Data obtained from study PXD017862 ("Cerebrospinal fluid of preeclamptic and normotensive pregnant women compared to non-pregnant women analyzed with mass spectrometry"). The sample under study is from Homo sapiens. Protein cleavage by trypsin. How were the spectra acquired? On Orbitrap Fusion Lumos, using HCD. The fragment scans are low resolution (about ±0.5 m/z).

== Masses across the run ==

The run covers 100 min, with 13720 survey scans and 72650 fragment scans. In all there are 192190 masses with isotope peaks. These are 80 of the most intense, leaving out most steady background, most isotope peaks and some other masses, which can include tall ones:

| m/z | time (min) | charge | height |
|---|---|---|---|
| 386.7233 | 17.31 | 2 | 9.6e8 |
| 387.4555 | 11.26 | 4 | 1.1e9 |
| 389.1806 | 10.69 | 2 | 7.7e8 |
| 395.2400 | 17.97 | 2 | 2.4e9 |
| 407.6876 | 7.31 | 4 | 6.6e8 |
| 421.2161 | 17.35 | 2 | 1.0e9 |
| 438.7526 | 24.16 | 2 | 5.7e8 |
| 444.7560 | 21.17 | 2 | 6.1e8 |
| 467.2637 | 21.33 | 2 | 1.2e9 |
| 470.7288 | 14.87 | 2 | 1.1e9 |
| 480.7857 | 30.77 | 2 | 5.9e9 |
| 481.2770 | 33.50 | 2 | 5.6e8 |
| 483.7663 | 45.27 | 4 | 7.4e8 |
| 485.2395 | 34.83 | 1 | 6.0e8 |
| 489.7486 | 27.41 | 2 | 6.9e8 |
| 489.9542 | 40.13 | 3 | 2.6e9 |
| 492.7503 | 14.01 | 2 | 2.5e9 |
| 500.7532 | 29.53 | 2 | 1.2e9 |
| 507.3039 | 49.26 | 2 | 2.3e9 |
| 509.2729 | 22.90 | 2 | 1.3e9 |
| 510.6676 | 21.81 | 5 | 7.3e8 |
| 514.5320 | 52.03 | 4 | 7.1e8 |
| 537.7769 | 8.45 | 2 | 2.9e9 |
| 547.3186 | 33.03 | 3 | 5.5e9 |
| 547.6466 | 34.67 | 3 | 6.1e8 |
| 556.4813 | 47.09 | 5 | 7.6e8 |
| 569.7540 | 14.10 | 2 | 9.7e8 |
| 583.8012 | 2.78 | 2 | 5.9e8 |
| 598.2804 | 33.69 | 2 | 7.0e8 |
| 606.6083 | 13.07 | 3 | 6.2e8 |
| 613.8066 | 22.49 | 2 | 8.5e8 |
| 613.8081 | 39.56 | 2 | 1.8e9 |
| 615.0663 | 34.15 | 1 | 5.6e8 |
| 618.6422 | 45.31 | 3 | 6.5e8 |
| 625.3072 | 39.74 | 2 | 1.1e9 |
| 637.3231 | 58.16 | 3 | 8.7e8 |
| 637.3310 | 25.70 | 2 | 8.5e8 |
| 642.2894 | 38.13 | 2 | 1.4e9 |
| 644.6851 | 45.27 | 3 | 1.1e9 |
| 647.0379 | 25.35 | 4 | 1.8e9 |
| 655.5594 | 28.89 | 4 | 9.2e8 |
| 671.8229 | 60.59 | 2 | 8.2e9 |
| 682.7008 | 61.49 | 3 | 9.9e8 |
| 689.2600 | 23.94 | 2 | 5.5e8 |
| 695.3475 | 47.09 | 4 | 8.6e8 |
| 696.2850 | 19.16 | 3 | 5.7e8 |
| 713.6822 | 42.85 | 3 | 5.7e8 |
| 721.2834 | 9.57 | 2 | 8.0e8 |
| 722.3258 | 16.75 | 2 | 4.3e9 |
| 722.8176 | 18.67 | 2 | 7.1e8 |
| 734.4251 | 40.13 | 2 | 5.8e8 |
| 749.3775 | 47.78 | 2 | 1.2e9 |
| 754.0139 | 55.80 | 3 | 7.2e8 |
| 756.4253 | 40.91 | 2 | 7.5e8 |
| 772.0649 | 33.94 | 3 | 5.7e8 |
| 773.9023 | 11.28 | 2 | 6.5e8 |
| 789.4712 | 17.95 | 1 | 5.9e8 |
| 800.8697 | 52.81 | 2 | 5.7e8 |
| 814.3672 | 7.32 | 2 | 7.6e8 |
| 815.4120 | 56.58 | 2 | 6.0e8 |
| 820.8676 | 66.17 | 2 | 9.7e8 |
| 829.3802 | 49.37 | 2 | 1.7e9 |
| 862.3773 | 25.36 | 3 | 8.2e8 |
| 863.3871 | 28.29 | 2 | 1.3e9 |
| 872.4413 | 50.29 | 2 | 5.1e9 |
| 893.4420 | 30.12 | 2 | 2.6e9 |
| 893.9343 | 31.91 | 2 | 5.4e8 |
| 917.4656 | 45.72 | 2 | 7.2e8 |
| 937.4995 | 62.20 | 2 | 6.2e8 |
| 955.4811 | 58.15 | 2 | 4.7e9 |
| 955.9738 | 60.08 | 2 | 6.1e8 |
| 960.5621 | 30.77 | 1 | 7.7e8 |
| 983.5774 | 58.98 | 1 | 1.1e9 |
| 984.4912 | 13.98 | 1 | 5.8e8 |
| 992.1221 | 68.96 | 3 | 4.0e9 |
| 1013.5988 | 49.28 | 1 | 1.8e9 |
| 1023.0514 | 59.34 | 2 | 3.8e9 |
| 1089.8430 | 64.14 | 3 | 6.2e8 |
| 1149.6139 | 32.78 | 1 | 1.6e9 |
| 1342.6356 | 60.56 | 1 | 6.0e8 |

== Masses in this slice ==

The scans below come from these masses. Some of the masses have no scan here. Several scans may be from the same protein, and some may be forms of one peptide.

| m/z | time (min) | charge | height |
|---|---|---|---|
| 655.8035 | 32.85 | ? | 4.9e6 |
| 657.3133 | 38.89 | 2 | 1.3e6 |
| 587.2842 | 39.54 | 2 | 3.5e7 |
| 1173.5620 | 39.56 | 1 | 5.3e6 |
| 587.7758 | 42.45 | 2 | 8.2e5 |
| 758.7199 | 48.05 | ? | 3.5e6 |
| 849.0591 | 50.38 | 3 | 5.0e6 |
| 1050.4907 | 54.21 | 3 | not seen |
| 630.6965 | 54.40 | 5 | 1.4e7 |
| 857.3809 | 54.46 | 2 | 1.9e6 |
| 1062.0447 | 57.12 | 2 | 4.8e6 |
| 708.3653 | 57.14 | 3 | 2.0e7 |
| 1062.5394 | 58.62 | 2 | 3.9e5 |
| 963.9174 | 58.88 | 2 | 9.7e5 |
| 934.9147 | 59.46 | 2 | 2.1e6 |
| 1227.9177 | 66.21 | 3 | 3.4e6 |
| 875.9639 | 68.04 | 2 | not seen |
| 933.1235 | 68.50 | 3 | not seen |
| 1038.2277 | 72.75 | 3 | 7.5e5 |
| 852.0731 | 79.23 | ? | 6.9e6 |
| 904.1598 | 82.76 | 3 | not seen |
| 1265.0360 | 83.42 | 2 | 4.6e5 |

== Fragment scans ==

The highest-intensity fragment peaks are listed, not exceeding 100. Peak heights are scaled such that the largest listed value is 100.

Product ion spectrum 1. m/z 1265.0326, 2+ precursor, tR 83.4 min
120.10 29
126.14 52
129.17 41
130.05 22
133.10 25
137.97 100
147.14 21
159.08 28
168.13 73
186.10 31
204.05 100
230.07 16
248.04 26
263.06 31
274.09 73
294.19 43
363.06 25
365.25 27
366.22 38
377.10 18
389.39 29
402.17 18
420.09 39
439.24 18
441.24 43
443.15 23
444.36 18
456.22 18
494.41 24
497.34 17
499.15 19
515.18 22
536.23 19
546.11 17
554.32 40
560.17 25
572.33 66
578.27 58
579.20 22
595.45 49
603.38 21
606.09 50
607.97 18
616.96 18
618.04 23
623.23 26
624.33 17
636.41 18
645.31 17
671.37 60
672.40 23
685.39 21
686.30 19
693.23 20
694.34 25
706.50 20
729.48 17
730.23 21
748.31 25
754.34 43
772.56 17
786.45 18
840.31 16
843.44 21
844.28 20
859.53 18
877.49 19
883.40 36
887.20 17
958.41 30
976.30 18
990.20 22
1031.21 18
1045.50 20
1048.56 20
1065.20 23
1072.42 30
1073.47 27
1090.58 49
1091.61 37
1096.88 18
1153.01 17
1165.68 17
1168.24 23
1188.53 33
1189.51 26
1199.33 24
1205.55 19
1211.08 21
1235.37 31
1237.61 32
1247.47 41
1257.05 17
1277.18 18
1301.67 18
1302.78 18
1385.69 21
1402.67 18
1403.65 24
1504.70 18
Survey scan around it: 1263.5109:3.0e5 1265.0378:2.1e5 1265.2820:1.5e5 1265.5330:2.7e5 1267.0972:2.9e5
Best candidate: C[+57.0215]SDGWSFDATTLDDN[+0.9840]GTMLFFK (0.95)
Source protein: Hemopexin (HPX, P02790)
Assigned peaks: 147.14 = y1 +K, 294.19 = y2 +F, 441.24 = y3 +F, 554.32 = y4 +L, 685.39 = y5 +M, 786.45 = y6 +T, 843.44 = y7 +G, 958.41 = y8 +N[+0.9840], 1073.47 = y9 +D, 1188.53 = y10 +D, 1301.67 = y11 +L, 1402.67 = y12 +T, 248.04 = b2 +C[+57.0215]S, 363.06 = b3 +D, 420.09 = b4 +G, 606.09 = b5 +W, 693.23 = b6 +S, 840.31 = b7 +F, 129.17 = y1-18, 536.23 = y4-18, 230.07 = b2-18, 402.17 = b4-18, 133.10 = a1, 120.10 = Imm-F, 159.08 = Imm-W, 1189.51 = y10 M+1, 1302.78 = y11 M+1

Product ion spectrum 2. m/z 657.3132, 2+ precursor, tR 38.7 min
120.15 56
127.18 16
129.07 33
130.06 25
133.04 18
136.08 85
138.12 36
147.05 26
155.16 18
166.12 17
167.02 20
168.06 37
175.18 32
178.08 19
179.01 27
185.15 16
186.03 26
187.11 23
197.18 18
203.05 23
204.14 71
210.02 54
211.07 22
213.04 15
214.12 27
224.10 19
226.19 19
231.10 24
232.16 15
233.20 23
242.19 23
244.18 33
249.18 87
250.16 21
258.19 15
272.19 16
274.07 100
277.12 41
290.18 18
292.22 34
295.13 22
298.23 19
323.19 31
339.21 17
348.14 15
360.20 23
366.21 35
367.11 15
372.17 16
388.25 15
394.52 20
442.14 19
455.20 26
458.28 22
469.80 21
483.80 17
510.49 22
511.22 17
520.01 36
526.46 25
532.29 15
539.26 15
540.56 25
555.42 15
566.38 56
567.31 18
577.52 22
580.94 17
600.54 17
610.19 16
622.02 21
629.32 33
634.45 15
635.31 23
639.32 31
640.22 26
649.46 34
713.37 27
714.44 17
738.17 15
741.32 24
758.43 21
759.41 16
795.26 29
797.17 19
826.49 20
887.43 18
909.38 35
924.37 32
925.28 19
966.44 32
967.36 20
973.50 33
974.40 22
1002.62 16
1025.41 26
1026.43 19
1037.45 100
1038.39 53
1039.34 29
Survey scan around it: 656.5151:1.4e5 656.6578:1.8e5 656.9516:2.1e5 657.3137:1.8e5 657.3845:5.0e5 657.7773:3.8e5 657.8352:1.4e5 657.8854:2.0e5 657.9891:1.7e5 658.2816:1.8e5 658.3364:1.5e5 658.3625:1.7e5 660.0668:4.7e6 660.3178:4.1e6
Best candidate: YIAGPYECEIR (0.99)
Source protein: Pregnancy-specific beta-1-glycoprotein 4 (PSG4, Q00888) (or a close relative)
Assigned peaks: 175.18 = y1 +R, 909.38 = y7, 455.20 = y7(2+), 966.44 = y8 +G, 483.80 = y8(2+), 1037.45 = y9 +A, 277.12 = b2 +YI, 348.14 = b3 +A, 249.18 = a2, 967.36 = y8 M+1, 1038.39 = y9 M+1

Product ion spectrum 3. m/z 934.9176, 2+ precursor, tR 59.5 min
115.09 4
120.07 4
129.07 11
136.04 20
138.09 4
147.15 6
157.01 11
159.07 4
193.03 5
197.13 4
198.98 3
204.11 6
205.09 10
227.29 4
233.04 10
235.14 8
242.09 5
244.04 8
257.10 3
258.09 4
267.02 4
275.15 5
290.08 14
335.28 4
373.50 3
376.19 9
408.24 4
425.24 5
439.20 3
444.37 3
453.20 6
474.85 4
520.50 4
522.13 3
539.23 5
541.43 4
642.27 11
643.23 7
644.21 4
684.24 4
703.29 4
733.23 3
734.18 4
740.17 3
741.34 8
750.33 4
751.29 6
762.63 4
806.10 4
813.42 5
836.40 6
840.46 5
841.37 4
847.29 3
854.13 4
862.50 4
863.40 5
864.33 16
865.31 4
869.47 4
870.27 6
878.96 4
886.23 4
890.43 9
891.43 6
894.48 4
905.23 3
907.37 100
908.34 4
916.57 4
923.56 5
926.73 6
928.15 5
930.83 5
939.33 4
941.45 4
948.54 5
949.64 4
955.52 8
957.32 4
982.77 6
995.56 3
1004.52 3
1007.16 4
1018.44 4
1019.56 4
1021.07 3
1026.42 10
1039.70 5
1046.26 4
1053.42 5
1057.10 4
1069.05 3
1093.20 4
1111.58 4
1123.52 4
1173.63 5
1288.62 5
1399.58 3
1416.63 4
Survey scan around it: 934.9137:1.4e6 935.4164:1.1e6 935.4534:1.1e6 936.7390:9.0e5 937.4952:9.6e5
Best candidate: TMGYQDFADVVCYTQK (0.99)
Source protein: Complement factor I (CFI, P05156)
Assigned peaks: 147.15 = y1 +K, 275.15 = y2 +Q, 376.19 = y3 +T, 539.23 = y4 +Y, 642.27 = y5 +C, 741.34 = y6 +V, 840.46 = y7 +V, 955.52 = y8 +D, 1026.42 = y9 +A, 1173.63 = y10 +F, 1288.62 = y11 +D, 1416.63 = y12 +Q, 233.04 = b2 +TM, 290.08 = b3 +G, 453.20 = b4 +Y, 129.07 = y1-18, 257.10 = y2-18, 258.09 = y2-17, 1399.58 = y12-17, 205.09 = a2, 425.24 = a4, 120.07 = Imm-F, 136.04 = Imm-Y

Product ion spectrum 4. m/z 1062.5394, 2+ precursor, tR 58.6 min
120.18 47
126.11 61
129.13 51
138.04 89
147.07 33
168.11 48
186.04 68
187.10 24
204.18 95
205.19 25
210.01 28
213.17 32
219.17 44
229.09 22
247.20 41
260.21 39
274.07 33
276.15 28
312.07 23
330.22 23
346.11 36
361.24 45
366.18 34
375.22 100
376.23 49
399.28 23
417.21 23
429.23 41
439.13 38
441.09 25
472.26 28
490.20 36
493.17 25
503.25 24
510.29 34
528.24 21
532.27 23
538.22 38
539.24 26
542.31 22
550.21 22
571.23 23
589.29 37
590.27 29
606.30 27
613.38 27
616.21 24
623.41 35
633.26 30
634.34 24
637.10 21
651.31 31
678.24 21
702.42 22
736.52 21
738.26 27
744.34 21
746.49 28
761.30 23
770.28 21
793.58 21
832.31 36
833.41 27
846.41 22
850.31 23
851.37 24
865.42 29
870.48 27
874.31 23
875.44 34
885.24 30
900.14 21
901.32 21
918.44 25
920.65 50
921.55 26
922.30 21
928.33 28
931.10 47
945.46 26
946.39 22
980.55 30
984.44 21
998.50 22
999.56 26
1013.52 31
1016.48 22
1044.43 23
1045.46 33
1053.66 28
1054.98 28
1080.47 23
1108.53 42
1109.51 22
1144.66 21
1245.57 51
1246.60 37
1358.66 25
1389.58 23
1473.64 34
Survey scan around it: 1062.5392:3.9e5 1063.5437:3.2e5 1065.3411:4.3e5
Best candidate: VFQYIDLHQDEFVQ[+0.9840]TLK (0.99)
Source protein: Beta-Ala-His dipeptidase (CNDP1, Q96KN2)
Assigned peaks: 147.07 = y1 +K, 260.21 = y2 +L, 361.24 = y3 +T, 490.20 = y4 +Q[+0.9840], 589.29 = y5 +V, 736.52 = y6 +F, 865.42 = y7 +E, 980.55 = y8 +D, 1108.53 = y9 +Q, 1245.57 = y10 +H, 623.41 = y10(2+), 1358.66 = y11 +L, 1473.64 = y12 +D, 875.44 = y14(2+) +YI, 247.20 = b2 +VF, 375.22 = b3 +Q, 538.22 = b4 +Y, 651.31 = b5 +I, 1016.48 = b8 +DLH, 1144.66 = b9 +Q, 129.13 = y1-18, 472.26 = y4-18, 229.09 = b2-18, 633.26 = b5-18, 998.50 = b8-18, 999.56 = b8-17, 219.17 = a2, 510.29 = a4, 738.26 = a6, 851.37 = a7, 1053.66 = precursor-18(2+), 120.18 = Imm-F, 1109.51 = y9 M+1, 1246.60 = y10 M+1

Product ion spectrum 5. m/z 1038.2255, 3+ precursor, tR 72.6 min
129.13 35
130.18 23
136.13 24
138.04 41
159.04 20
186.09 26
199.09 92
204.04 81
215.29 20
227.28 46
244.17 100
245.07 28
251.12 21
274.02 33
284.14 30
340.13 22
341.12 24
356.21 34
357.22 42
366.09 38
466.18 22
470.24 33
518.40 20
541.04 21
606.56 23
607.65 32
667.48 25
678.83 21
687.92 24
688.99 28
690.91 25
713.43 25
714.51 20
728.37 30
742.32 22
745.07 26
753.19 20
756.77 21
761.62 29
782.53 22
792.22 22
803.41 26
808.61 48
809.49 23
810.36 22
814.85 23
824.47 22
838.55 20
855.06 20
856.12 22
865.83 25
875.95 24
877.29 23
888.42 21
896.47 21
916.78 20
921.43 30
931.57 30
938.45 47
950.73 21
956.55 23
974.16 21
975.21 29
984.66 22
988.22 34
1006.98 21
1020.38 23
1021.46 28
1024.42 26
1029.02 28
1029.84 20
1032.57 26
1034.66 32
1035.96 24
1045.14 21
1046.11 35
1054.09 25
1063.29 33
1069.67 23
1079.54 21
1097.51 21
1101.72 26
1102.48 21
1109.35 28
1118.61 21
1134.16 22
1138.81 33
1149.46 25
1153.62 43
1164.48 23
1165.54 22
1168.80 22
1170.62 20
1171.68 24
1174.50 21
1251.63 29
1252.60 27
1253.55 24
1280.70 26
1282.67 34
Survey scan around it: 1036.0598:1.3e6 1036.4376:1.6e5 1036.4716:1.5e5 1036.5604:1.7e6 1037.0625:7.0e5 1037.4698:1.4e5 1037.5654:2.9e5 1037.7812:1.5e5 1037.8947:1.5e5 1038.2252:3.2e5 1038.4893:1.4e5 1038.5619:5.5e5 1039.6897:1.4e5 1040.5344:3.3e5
Best candidate: LIELDQYLDKDHYTLIDQSPVAAILPK at M+1 (0.65); alternatively LIELDQ[+0.9840]YLDKDHYTLIDQSPVAAILPK (0.25)
Either deamidation, or the instrument picked a heavier isotope.
Source protein: Ectonucleotide pyrophosphatase/phosphodiesterase family member 5 (ENPP5, Q9UJA9)
Assigned peaks, taking the likeliest candidate: 244.17 = y2 +PK, 357.22 = y3 +L, 470.24 = y4 +I, 808.61 = y8, 1138.81 = y11 +DQS, 1251.63 = y12 +I, 227.28 = b2 +LI, 356.21 = b3 +E, 1045.14 = b17(2+), 1109.35 = b18(2+) +Q, 129.13 = y1-18, 199.09 = a2, 814.85 = y15(2+) or b13-18(2+), 136.13 = Imm-Y, 809.49 = y8 M+1, 1252.60 = y12 M+1

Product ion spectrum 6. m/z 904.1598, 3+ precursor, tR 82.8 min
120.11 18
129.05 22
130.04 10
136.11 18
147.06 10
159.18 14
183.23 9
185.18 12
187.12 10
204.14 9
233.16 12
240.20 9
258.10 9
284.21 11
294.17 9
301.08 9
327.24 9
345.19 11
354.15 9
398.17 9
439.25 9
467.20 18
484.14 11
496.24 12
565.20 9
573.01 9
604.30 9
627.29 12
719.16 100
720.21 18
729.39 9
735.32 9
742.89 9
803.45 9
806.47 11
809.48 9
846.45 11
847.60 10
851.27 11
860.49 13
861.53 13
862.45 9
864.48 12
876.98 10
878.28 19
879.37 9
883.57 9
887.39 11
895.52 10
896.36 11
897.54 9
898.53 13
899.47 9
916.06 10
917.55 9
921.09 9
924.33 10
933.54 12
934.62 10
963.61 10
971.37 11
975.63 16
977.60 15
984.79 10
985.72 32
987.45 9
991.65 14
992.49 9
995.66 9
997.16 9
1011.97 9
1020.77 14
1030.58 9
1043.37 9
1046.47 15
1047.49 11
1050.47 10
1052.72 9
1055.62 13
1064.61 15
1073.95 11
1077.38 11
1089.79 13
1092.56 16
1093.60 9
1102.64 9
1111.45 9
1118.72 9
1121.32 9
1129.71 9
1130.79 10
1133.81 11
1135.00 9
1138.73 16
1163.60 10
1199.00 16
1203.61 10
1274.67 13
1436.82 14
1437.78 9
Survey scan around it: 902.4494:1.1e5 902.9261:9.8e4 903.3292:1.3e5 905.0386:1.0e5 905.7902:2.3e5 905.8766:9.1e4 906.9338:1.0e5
Best candidate: PQQLPDGQSLPIPPVILAELGSDPTK (0.90)
Source protein: Beta-Ala-His dipeptidase (CNDP1, Q96KN2)
Assigned peaks: 147.06 = y1 +K, 345.19 = y3 +PT, 604.30 = y6 +GSD, 846.45 = y8 +EL, 917.55 = y9 +A, 1030.58 = y10 +L, 1436.82 = y14, 719.16 = y14(2+), 354.15 = b3 +PQQ, 467.20 = b4 +L, 864.48 = b8, 1064.61 = b10 +SL, 1274.67 = b12 +PI, 327.24 = y3-18, 924.33 = y18(2+) or b18-18(2+), 1437.78 = y14 M+1

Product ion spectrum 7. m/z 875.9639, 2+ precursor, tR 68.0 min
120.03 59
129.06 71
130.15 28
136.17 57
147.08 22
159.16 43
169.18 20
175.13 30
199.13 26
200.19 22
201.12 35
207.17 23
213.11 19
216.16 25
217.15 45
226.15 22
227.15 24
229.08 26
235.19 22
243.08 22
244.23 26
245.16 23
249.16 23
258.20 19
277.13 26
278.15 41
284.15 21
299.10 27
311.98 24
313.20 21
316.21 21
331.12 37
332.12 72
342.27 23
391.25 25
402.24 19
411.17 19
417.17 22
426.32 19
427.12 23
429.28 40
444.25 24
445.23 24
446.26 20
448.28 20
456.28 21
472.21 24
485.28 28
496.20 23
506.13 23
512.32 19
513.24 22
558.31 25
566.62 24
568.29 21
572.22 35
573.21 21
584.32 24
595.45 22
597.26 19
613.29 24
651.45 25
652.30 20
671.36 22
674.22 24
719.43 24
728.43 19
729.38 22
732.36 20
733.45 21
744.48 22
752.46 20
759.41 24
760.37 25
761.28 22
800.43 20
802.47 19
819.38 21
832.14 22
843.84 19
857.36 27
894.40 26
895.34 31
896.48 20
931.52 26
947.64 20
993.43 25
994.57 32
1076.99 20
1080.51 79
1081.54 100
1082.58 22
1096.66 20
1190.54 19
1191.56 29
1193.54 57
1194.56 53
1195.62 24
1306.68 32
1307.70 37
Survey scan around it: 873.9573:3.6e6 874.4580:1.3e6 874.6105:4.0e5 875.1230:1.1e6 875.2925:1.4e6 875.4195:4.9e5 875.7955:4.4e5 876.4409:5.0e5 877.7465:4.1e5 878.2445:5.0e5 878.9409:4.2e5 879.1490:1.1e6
Best candidate: SQ[+0.9840]DILLSVENTVIYR (0.70); alternatively SQDILLSVEN[+0.9840]TVIYR (0.10)
The site of the modification is ambiguous.
Source protein: Vitamin K-dependent protein S (PROS1, P07225), if the peptide is right
Assigned peaks, taking the likeliest candidate: 175.13 = y1 +R, 651.45 = y5, 894.40 = y7 +EN, 993.43 = y8 +V, 1080.51 = y9 +S, 1193.54 = y10 +L, 597.26 = y10(2+), 1306.68 = y11 +L, 217.15 = b2 +SQ[+0.9840], 332.12 = b3 +D, 558.31 = b5 +IL, 671.36 = b6 +L, 857.36 = b8 +SV, 199.13 = b2-18, 427.12 = b4-18, 417.17 = a4, 136.17 = Imm-Y, 1194.56 = y10 M+1

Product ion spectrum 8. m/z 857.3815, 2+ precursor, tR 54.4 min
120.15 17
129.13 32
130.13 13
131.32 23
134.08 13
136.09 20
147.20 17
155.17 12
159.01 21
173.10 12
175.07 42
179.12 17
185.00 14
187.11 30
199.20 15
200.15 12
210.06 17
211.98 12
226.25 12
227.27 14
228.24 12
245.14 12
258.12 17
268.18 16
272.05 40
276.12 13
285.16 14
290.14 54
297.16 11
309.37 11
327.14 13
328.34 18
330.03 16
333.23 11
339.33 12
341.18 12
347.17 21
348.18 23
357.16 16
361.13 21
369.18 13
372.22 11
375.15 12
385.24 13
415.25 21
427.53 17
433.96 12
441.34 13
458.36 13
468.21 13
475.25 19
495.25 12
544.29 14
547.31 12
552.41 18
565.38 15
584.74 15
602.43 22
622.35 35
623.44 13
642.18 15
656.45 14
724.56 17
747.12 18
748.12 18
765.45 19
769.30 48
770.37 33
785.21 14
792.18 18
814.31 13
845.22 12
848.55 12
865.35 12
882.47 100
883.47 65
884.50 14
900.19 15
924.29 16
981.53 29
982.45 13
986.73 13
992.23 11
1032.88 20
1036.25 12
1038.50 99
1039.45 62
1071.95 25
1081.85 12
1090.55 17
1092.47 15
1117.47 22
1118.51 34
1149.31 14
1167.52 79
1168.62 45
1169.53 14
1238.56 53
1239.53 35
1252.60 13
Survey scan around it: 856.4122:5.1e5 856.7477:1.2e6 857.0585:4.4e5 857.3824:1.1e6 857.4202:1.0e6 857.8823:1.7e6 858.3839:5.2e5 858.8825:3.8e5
Best candidate: GEC[+57.0215]Q[+0.9840]AEGVLFFQGDR (0.90)
Source protein: Hemopexin (HPX, P02790)
Assigned peaks: 175.07 = y1 +R, 290.14 = y2 +D, 475.25 = y4 +QG, 622.35 = y5 +F, 769.30 = y6 +F, 882.47 = y7 +L, 981.53 = y8 +V, 1038.50 = y9 +G, 1167.52 = y10 +E, 1238.56 = y11 +A, 187.11 = b2 +GE, 547.31 = b5 +C[+57.0215]Q[+0.9840]A, 1092.47 = b10, 814.31 = b8-18, 159.01 = a2, 347.17 = y3 or b3, 848.55 = precursor-18(2+), 120.15 = Imm-F, 623.44 = y5 M+1, 883.47 = y7 M+1, 982.45 = y8 M+1, 1039.45 = y9 M+1, 1168.62 = y10 M+1

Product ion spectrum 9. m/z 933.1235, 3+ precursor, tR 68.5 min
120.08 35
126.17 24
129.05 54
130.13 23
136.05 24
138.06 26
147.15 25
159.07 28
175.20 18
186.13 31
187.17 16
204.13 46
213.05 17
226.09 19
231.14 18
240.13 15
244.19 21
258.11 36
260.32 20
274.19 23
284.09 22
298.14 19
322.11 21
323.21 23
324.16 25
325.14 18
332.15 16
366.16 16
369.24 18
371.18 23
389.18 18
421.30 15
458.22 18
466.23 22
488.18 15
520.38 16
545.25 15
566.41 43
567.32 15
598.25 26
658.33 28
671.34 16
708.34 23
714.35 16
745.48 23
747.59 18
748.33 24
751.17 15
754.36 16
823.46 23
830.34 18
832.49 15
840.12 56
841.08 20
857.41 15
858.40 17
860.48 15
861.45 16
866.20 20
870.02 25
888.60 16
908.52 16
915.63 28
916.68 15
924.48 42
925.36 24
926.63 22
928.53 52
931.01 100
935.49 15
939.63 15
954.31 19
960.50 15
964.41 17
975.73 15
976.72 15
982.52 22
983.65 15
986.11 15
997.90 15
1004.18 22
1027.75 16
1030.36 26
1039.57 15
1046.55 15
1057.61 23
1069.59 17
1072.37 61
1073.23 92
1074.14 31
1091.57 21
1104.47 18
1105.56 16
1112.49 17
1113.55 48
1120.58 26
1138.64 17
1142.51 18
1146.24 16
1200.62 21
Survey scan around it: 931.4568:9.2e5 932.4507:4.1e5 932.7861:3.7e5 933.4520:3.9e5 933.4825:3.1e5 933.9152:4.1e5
Best candidate: unknown

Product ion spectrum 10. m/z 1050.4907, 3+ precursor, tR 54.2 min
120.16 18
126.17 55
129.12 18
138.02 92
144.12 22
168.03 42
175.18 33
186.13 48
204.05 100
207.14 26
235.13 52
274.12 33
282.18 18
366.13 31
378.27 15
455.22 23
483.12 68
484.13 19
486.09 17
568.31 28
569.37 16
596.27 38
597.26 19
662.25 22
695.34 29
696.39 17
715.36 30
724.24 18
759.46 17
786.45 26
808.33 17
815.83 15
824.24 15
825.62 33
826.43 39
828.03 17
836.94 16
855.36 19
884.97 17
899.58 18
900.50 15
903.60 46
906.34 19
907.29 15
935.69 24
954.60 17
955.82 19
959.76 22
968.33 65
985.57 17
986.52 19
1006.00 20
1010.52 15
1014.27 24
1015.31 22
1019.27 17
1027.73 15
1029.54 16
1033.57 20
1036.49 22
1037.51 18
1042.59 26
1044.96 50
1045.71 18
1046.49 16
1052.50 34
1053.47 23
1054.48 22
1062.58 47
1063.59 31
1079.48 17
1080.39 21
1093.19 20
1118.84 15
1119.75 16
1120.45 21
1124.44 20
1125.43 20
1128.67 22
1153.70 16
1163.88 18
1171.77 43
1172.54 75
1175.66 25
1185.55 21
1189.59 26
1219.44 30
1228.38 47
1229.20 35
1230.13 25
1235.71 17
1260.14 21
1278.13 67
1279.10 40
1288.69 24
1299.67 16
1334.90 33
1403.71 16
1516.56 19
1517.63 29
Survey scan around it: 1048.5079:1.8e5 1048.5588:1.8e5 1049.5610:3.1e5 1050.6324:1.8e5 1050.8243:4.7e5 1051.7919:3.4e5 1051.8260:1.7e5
Best candidate: unidentified

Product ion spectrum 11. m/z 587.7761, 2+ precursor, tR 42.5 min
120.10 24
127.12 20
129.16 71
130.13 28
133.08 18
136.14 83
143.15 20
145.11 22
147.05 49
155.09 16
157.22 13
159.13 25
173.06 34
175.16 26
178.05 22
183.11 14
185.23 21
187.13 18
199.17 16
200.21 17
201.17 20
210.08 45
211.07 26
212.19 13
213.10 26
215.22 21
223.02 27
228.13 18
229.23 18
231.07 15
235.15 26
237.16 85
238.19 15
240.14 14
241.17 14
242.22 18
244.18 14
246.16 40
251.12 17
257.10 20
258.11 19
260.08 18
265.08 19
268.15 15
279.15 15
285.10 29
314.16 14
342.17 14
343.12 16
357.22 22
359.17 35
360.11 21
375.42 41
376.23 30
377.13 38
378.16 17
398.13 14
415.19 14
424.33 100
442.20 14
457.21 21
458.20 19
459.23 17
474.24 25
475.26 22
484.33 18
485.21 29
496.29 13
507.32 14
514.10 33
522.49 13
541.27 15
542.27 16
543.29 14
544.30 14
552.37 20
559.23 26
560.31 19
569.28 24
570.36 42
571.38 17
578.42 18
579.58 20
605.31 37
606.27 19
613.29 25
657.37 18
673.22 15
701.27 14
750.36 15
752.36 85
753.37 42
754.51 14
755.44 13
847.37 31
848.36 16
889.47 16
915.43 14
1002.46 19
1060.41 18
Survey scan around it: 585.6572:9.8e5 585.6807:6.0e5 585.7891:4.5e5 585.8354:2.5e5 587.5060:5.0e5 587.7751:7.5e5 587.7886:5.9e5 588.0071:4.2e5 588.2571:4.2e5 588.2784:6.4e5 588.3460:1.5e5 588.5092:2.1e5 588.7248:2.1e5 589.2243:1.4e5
Best candidate: GN[+0.9840]SYFMVEVK (0.99)
Source protein: Beta-Ala-His dipeptidase (CNDP1, Q96KN2)
Assigned peaks: 147.05 = y1 +K, 246.16 = y2 +V, 474.24 = y4 +VE, 605.31 = y5 +M, 752.36 = y6 +F, 377.13 = y6(2+), 915.43 = y7 +Y, 1002.46 = y8 +S, 559.23 = y9(2+) +N[+0.9840], 173.06 = b2 +GN[+0.9840], 260.08 = b3 +S, 701.27 = b6 +YFM, 129.16 = y1-18, 228.13 = y2-18, 357.22 = y3-18, 457.21 = y4-17, 155.09 = b2-18, 145.11 = a2, 120.10 = Imm-F, 136.14 = Imm-Y, 606.27 = y5 M+1, 753.37 = y6 M+1

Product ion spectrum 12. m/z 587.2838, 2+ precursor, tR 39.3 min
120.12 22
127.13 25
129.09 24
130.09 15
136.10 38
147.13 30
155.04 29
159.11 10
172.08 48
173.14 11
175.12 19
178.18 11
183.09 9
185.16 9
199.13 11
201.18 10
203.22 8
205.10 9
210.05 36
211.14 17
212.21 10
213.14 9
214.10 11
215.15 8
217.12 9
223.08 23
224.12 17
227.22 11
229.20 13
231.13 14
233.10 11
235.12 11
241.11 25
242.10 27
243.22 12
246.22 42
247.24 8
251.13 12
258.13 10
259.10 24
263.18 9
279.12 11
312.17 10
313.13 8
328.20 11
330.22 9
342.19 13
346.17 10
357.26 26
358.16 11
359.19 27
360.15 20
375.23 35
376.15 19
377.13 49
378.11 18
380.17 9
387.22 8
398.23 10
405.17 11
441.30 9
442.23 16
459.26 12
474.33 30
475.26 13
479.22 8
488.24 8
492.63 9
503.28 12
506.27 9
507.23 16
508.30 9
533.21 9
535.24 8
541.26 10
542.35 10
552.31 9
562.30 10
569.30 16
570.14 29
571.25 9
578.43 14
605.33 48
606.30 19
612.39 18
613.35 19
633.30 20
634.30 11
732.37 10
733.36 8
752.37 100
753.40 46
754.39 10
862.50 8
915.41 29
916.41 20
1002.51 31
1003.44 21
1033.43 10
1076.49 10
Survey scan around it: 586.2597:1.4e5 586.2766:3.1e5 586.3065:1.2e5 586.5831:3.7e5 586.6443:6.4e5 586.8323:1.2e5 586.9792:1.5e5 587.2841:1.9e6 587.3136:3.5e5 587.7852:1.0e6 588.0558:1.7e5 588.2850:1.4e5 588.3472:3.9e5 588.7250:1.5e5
Against scan 11, the neutral mass is about 0.98 Da lighter. Shared peaks include scan 11's y1, y2, y4, y5, y6, y6(2+), y7 and y8.
Best candidate: GNSYFMVEVK (0.99)
Source protein: Beta-Ala-His dipeptidase (CNDP1, Q96KN2)
Assigned peaks: 147.13 = y1 +K, 246.22 = y2 +V, 375.23 = y3 +E, 474.33 = y4 +V, 605.33 = y5 +M, 752.37 = y6 +F, 377.13 = y6(2+), 915.41 = y7 +Y, 1002.51 = y8 +S, 172.08 = b2 +GN, 259.10 = b3 +S, 569.30 = b5 +YF, 129.09 = y1-18, 229.20 = y2-17, 357.26 = y3-18, 155.04 = b2-17, 241.11 = b3-18, 242.10 = b3-17, 405.17 = b4-17, 231.13 = a3, 578.43 = precursor-18(2+), 120.12 = Imm-F, 136.10 = Imm-Y, 475.26 = y4 M+1, 606.30 = y5 M+1, 753.40 = y6 M+1, 916.41 = y7 M+1, 1003.44 = y8 M+1

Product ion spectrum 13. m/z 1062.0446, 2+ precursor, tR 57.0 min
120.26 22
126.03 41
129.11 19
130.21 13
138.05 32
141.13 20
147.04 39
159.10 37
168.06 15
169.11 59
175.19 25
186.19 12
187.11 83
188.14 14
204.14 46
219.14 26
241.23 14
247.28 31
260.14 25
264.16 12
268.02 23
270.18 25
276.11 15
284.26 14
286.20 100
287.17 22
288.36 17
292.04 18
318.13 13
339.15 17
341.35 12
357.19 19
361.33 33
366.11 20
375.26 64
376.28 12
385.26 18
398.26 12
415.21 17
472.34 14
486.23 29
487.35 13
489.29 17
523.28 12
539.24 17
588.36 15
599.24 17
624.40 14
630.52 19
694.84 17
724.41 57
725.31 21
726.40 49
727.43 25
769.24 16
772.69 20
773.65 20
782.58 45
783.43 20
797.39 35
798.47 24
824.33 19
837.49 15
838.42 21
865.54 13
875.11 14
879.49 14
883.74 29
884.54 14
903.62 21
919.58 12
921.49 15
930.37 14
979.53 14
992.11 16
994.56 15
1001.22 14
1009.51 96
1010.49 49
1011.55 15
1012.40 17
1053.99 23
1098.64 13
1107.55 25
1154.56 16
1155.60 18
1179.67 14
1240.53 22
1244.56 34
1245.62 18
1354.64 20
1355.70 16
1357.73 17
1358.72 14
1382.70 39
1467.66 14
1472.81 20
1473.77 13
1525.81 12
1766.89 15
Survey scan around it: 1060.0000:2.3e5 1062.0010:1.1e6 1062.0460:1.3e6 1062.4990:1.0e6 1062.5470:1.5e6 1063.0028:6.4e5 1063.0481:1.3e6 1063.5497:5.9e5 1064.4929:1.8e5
Compared with scan 4, this peptide measures about 0.99 Da lighter. Recurring here: that scan's b2, b3, y1, y2, y3 and y14(2+).
Best candidate: VFQYIDLHQDEFVQTLK (0.99)
Source protein: Beta-Ala-His dipeptidase (CNDP1, Q96KN2)
Assigned peaks: 147.04 = y1 +K, 260.14 = y2 +L, 361.33 = y3 +T, 489.29 = y4 +Q, 588.36 = y5 +V, 979.53 = y8 +DEF, 1107.55 = y9 +Q, 1244.56 = y10 +H, 1357.73 = y11 +L, 1472.81 = y12 +D, 875.11 = y14(2+) +YI, 247.28 = b2 +VF, 375.26 = b3 +Q, 879.49 = b7, 129.11 = y1-18, 472.34 = y4-17, 357.19 = b3-18, 219.14 = a2, 120.26 = Imm-F, 376.28 = b3 M+1, 1245.62 = y10 M+1, 1358.72 = y11 M+1, 1473.77 = y12 M+1

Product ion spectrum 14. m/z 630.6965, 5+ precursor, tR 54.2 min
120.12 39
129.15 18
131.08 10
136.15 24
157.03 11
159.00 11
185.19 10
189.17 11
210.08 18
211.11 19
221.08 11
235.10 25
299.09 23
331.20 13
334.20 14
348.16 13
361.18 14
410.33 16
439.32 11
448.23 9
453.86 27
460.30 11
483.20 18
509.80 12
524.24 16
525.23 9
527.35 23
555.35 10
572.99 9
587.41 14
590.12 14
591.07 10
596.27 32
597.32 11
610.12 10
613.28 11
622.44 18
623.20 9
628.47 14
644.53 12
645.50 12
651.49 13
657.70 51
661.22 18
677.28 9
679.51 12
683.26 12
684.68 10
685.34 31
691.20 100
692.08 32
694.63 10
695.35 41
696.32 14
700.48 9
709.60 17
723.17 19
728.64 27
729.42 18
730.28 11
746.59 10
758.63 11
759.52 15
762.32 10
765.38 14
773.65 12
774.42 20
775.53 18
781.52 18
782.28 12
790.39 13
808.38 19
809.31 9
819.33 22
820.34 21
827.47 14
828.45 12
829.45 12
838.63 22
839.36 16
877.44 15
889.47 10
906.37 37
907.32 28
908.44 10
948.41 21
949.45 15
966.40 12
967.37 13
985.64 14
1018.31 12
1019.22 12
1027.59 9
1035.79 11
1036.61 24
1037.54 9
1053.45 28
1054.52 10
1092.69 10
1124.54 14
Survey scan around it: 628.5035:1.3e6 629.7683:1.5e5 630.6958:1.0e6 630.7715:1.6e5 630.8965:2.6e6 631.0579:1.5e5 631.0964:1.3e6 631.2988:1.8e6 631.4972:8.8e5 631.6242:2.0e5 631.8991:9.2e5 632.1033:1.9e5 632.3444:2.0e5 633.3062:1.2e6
Best candidate: none found

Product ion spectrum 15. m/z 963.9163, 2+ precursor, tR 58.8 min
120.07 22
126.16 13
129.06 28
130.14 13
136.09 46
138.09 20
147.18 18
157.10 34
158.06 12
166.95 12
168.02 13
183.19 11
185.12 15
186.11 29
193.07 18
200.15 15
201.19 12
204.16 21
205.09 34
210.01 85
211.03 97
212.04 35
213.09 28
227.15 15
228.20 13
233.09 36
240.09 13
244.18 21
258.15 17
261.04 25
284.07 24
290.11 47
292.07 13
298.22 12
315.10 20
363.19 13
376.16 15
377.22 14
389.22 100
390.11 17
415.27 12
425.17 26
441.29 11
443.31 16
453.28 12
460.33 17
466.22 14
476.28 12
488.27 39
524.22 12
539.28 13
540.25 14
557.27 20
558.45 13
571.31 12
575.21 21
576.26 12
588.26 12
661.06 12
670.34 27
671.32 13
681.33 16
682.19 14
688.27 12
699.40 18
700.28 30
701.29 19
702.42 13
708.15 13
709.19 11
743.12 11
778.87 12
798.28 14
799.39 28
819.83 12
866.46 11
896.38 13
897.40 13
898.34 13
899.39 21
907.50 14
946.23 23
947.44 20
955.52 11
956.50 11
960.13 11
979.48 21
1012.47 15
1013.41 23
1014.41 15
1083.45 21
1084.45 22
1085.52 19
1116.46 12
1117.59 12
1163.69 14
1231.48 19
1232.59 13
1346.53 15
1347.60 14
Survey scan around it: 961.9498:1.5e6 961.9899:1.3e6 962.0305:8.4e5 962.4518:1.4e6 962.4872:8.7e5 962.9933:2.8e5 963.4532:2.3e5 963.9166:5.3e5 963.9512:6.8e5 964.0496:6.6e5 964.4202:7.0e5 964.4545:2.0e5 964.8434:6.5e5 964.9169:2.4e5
Relative to scan 3, the neutral mass is about 58.00 Da heavier. Shared peaks include that scan's b2, b3, b4 and y1. Moved by the same mass: that scan's y5 to 700.28, y6 to 799.39, y8 to 1013.41, y9 to 1084.45, y10 to 1231.48.
Best candidate: TMGYQDFADVVC[+57.0215]YTQ[+0.9840]K (0.90)
Source protein: Complement factor I (CFI, P05156)
Assigned peaks: 147.18 = y1 +K, 377.22 = y3 +TQ[+0.9840], 540.25 = y4 +Y, 700.28 = y5 +C[+57.0215], 799.39 = y6 +V, 1013.41 = y8 +DV, 1084.45 = y9 +A, 1231.48 = y10 +F, 1346.53 = y11 +D, 233.09 = b2 +TM, 290.11 = b3 +G, 453.28 = b4 +Y, 129.06 = y1-18, 258.15 = y2-18, 896.38 = b8-18, 205.09 = a2, 425.17 = a4, 120.07 = Imm-F, 136.09 = Imm-Y, 1014.41 = y8 M+1, 1232.59 = y10 M+1, 1347.60 = y11 M+1

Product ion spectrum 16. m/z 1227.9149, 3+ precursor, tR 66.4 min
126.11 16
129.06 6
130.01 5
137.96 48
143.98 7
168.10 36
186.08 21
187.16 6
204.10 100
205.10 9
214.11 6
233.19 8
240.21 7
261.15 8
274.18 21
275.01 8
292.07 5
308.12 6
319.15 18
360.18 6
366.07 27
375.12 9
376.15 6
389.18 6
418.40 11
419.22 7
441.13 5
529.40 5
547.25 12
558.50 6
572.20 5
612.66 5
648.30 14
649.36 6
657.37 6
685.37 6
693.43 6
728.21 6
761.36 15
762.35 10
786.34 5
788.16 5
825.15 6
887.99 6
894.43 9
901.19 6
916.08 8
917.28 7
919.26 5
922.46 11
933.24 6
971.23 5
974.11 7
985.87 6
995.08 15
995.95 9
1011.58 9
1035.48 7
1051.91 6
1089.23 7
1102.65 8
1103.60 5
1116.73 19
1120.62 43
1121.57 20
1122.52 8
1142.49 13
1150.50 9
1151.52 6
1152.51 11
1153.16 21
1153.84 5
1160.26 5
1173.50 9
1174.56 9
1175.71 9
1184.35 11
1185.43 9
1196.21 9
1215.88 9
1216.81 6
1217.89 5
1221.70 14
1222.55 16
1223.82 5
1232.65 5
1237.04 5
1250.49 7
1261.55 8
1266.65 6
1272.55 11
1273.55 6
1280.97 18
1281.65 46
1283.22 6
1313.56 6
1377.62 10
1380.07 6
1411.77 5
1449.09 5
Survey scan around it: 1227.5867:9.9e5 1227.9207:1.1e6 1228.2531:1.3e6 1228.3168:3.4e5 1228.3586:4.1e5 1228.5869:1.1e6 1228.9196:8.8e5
Best candidate: GTVC[+57.0215]FYGHLDVQPADRGDGWLTDPYVLTEVDGK at M+1 (0.45)
Source protein: Beta-Ala-His dipeptidase (CNDP1, Q96KN2), if the peptide is right
Assigned peaks: 204.10 = y2 +GK, 319.15 = y3 +D, 547.25 = y5 +EV, 274.18 = y5(2+), 648.30 = y6 +T, 761.36 = y7 +L, 1120.62 = y10 +PYV, 1152.51 = y21(2+), 1380.07 = y25(2+), 728.21 = b6, 922.46 = b8 +GH, 1035.48 = b9 +L, 1150.50 = b10 +D, 1377.62 = b12 +VQ, 995.08 = b18(2+), 1116.73 = b20(2+) +GW, 1280.97 = b23(2+) +LTD, 129.06 = y1-18, 186.08 = y2-18, 1102.65 = y10-18, 240.21 = b3-18, 894.43 = a8, 1272.55 = b23-17(2+) or b23-18(2+), 1221.70 = precursor-18(3+), 649.36 = y6 M+1, 1121.57 = y10 M+1, 1151.52 = b10 M+1

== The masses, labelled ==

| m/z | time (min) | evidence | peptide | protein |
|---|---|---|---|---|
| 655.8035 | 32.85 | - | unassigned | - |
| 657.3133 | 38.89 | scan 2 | YIAGPYECEIR | PSG4 (or a close relative) |
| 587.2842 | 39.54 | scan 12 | GNSYFMVEVK | CNDP1 |
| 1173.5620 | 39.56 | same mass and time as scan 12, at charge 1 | GNSYFMVEVK | CNDP1 |
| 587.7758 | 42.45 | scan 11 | GN[+0.9840]SYFMVEVK | CNDP1 |
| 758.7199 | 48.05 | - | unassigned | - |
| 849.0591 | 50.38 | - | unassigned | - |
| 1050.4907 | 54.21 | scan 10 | unassigned | - |
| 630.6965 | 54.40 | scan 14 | unassigned | - |
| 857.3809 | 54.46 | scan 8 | GEC[+57.0215]Q[+0.9840]AEGVLFFQGDR | HPX |
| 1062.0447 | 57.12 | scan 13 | VFQYIDLHQDEFVQTLK | CNDP1 |
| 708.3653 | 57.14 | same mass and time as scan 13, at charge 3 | VFQYIDLHQDEFVQTLK | CNDP1 |
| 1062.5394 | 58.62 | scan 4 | VFQYIDLHQDEFVQ[+0.9840]TLK | CNDP1 |
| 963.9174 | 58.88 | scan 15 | TMGYQDFADVVC[+57.0215]YTQ[+0.9840]K | CFI |
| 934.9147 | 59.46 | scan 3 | TMGYQDFADVVCYTQK | CFI |
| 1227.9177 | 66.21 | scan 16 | GTVC[+57.0215]FYGHLDVQPADRGDGWLTDPYVLTEVDGK at M+1 (only a guess) | CNDP1, if the peptide is right |
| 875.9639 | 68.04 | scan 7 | SQ[+0.9840]DILLSVENTVIYR (uncertain) | PROS1, if the peptide is right |
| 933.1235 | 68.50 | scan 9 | unassigned | - |
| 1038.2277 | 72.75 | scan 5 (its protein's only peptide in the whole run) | LIELDQYLDKDHYTLIDQSPVAAILPK at M+1 (uncertain) | ENPP5 (rests on one peptide) |
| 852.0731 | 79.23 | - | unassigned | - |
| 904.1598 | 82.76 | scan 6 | PQQLPDGQSLPIPPVILAELGSDPTK | CNDP1 |
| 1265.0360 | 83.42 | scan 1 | C[+57.0215]SDGWSFDATTLDDN[+0.9840]GTMLFFK | HPX |

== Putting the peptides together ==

- Scans 1 and 8: 2 peptides of Hemopexin (HPX, P02790). These scans cover residues 50-71 and 152-166 of its 462 residues.
- Scans 4, 6, 11, 12 and 13: 3 peptides of Beta-Ala-His dipeptidase (CNDP1, Q96KN2). These scans cover residues 38-54, 99-124 and 245-254 of its 507 residues. Scan 16 may belong here too.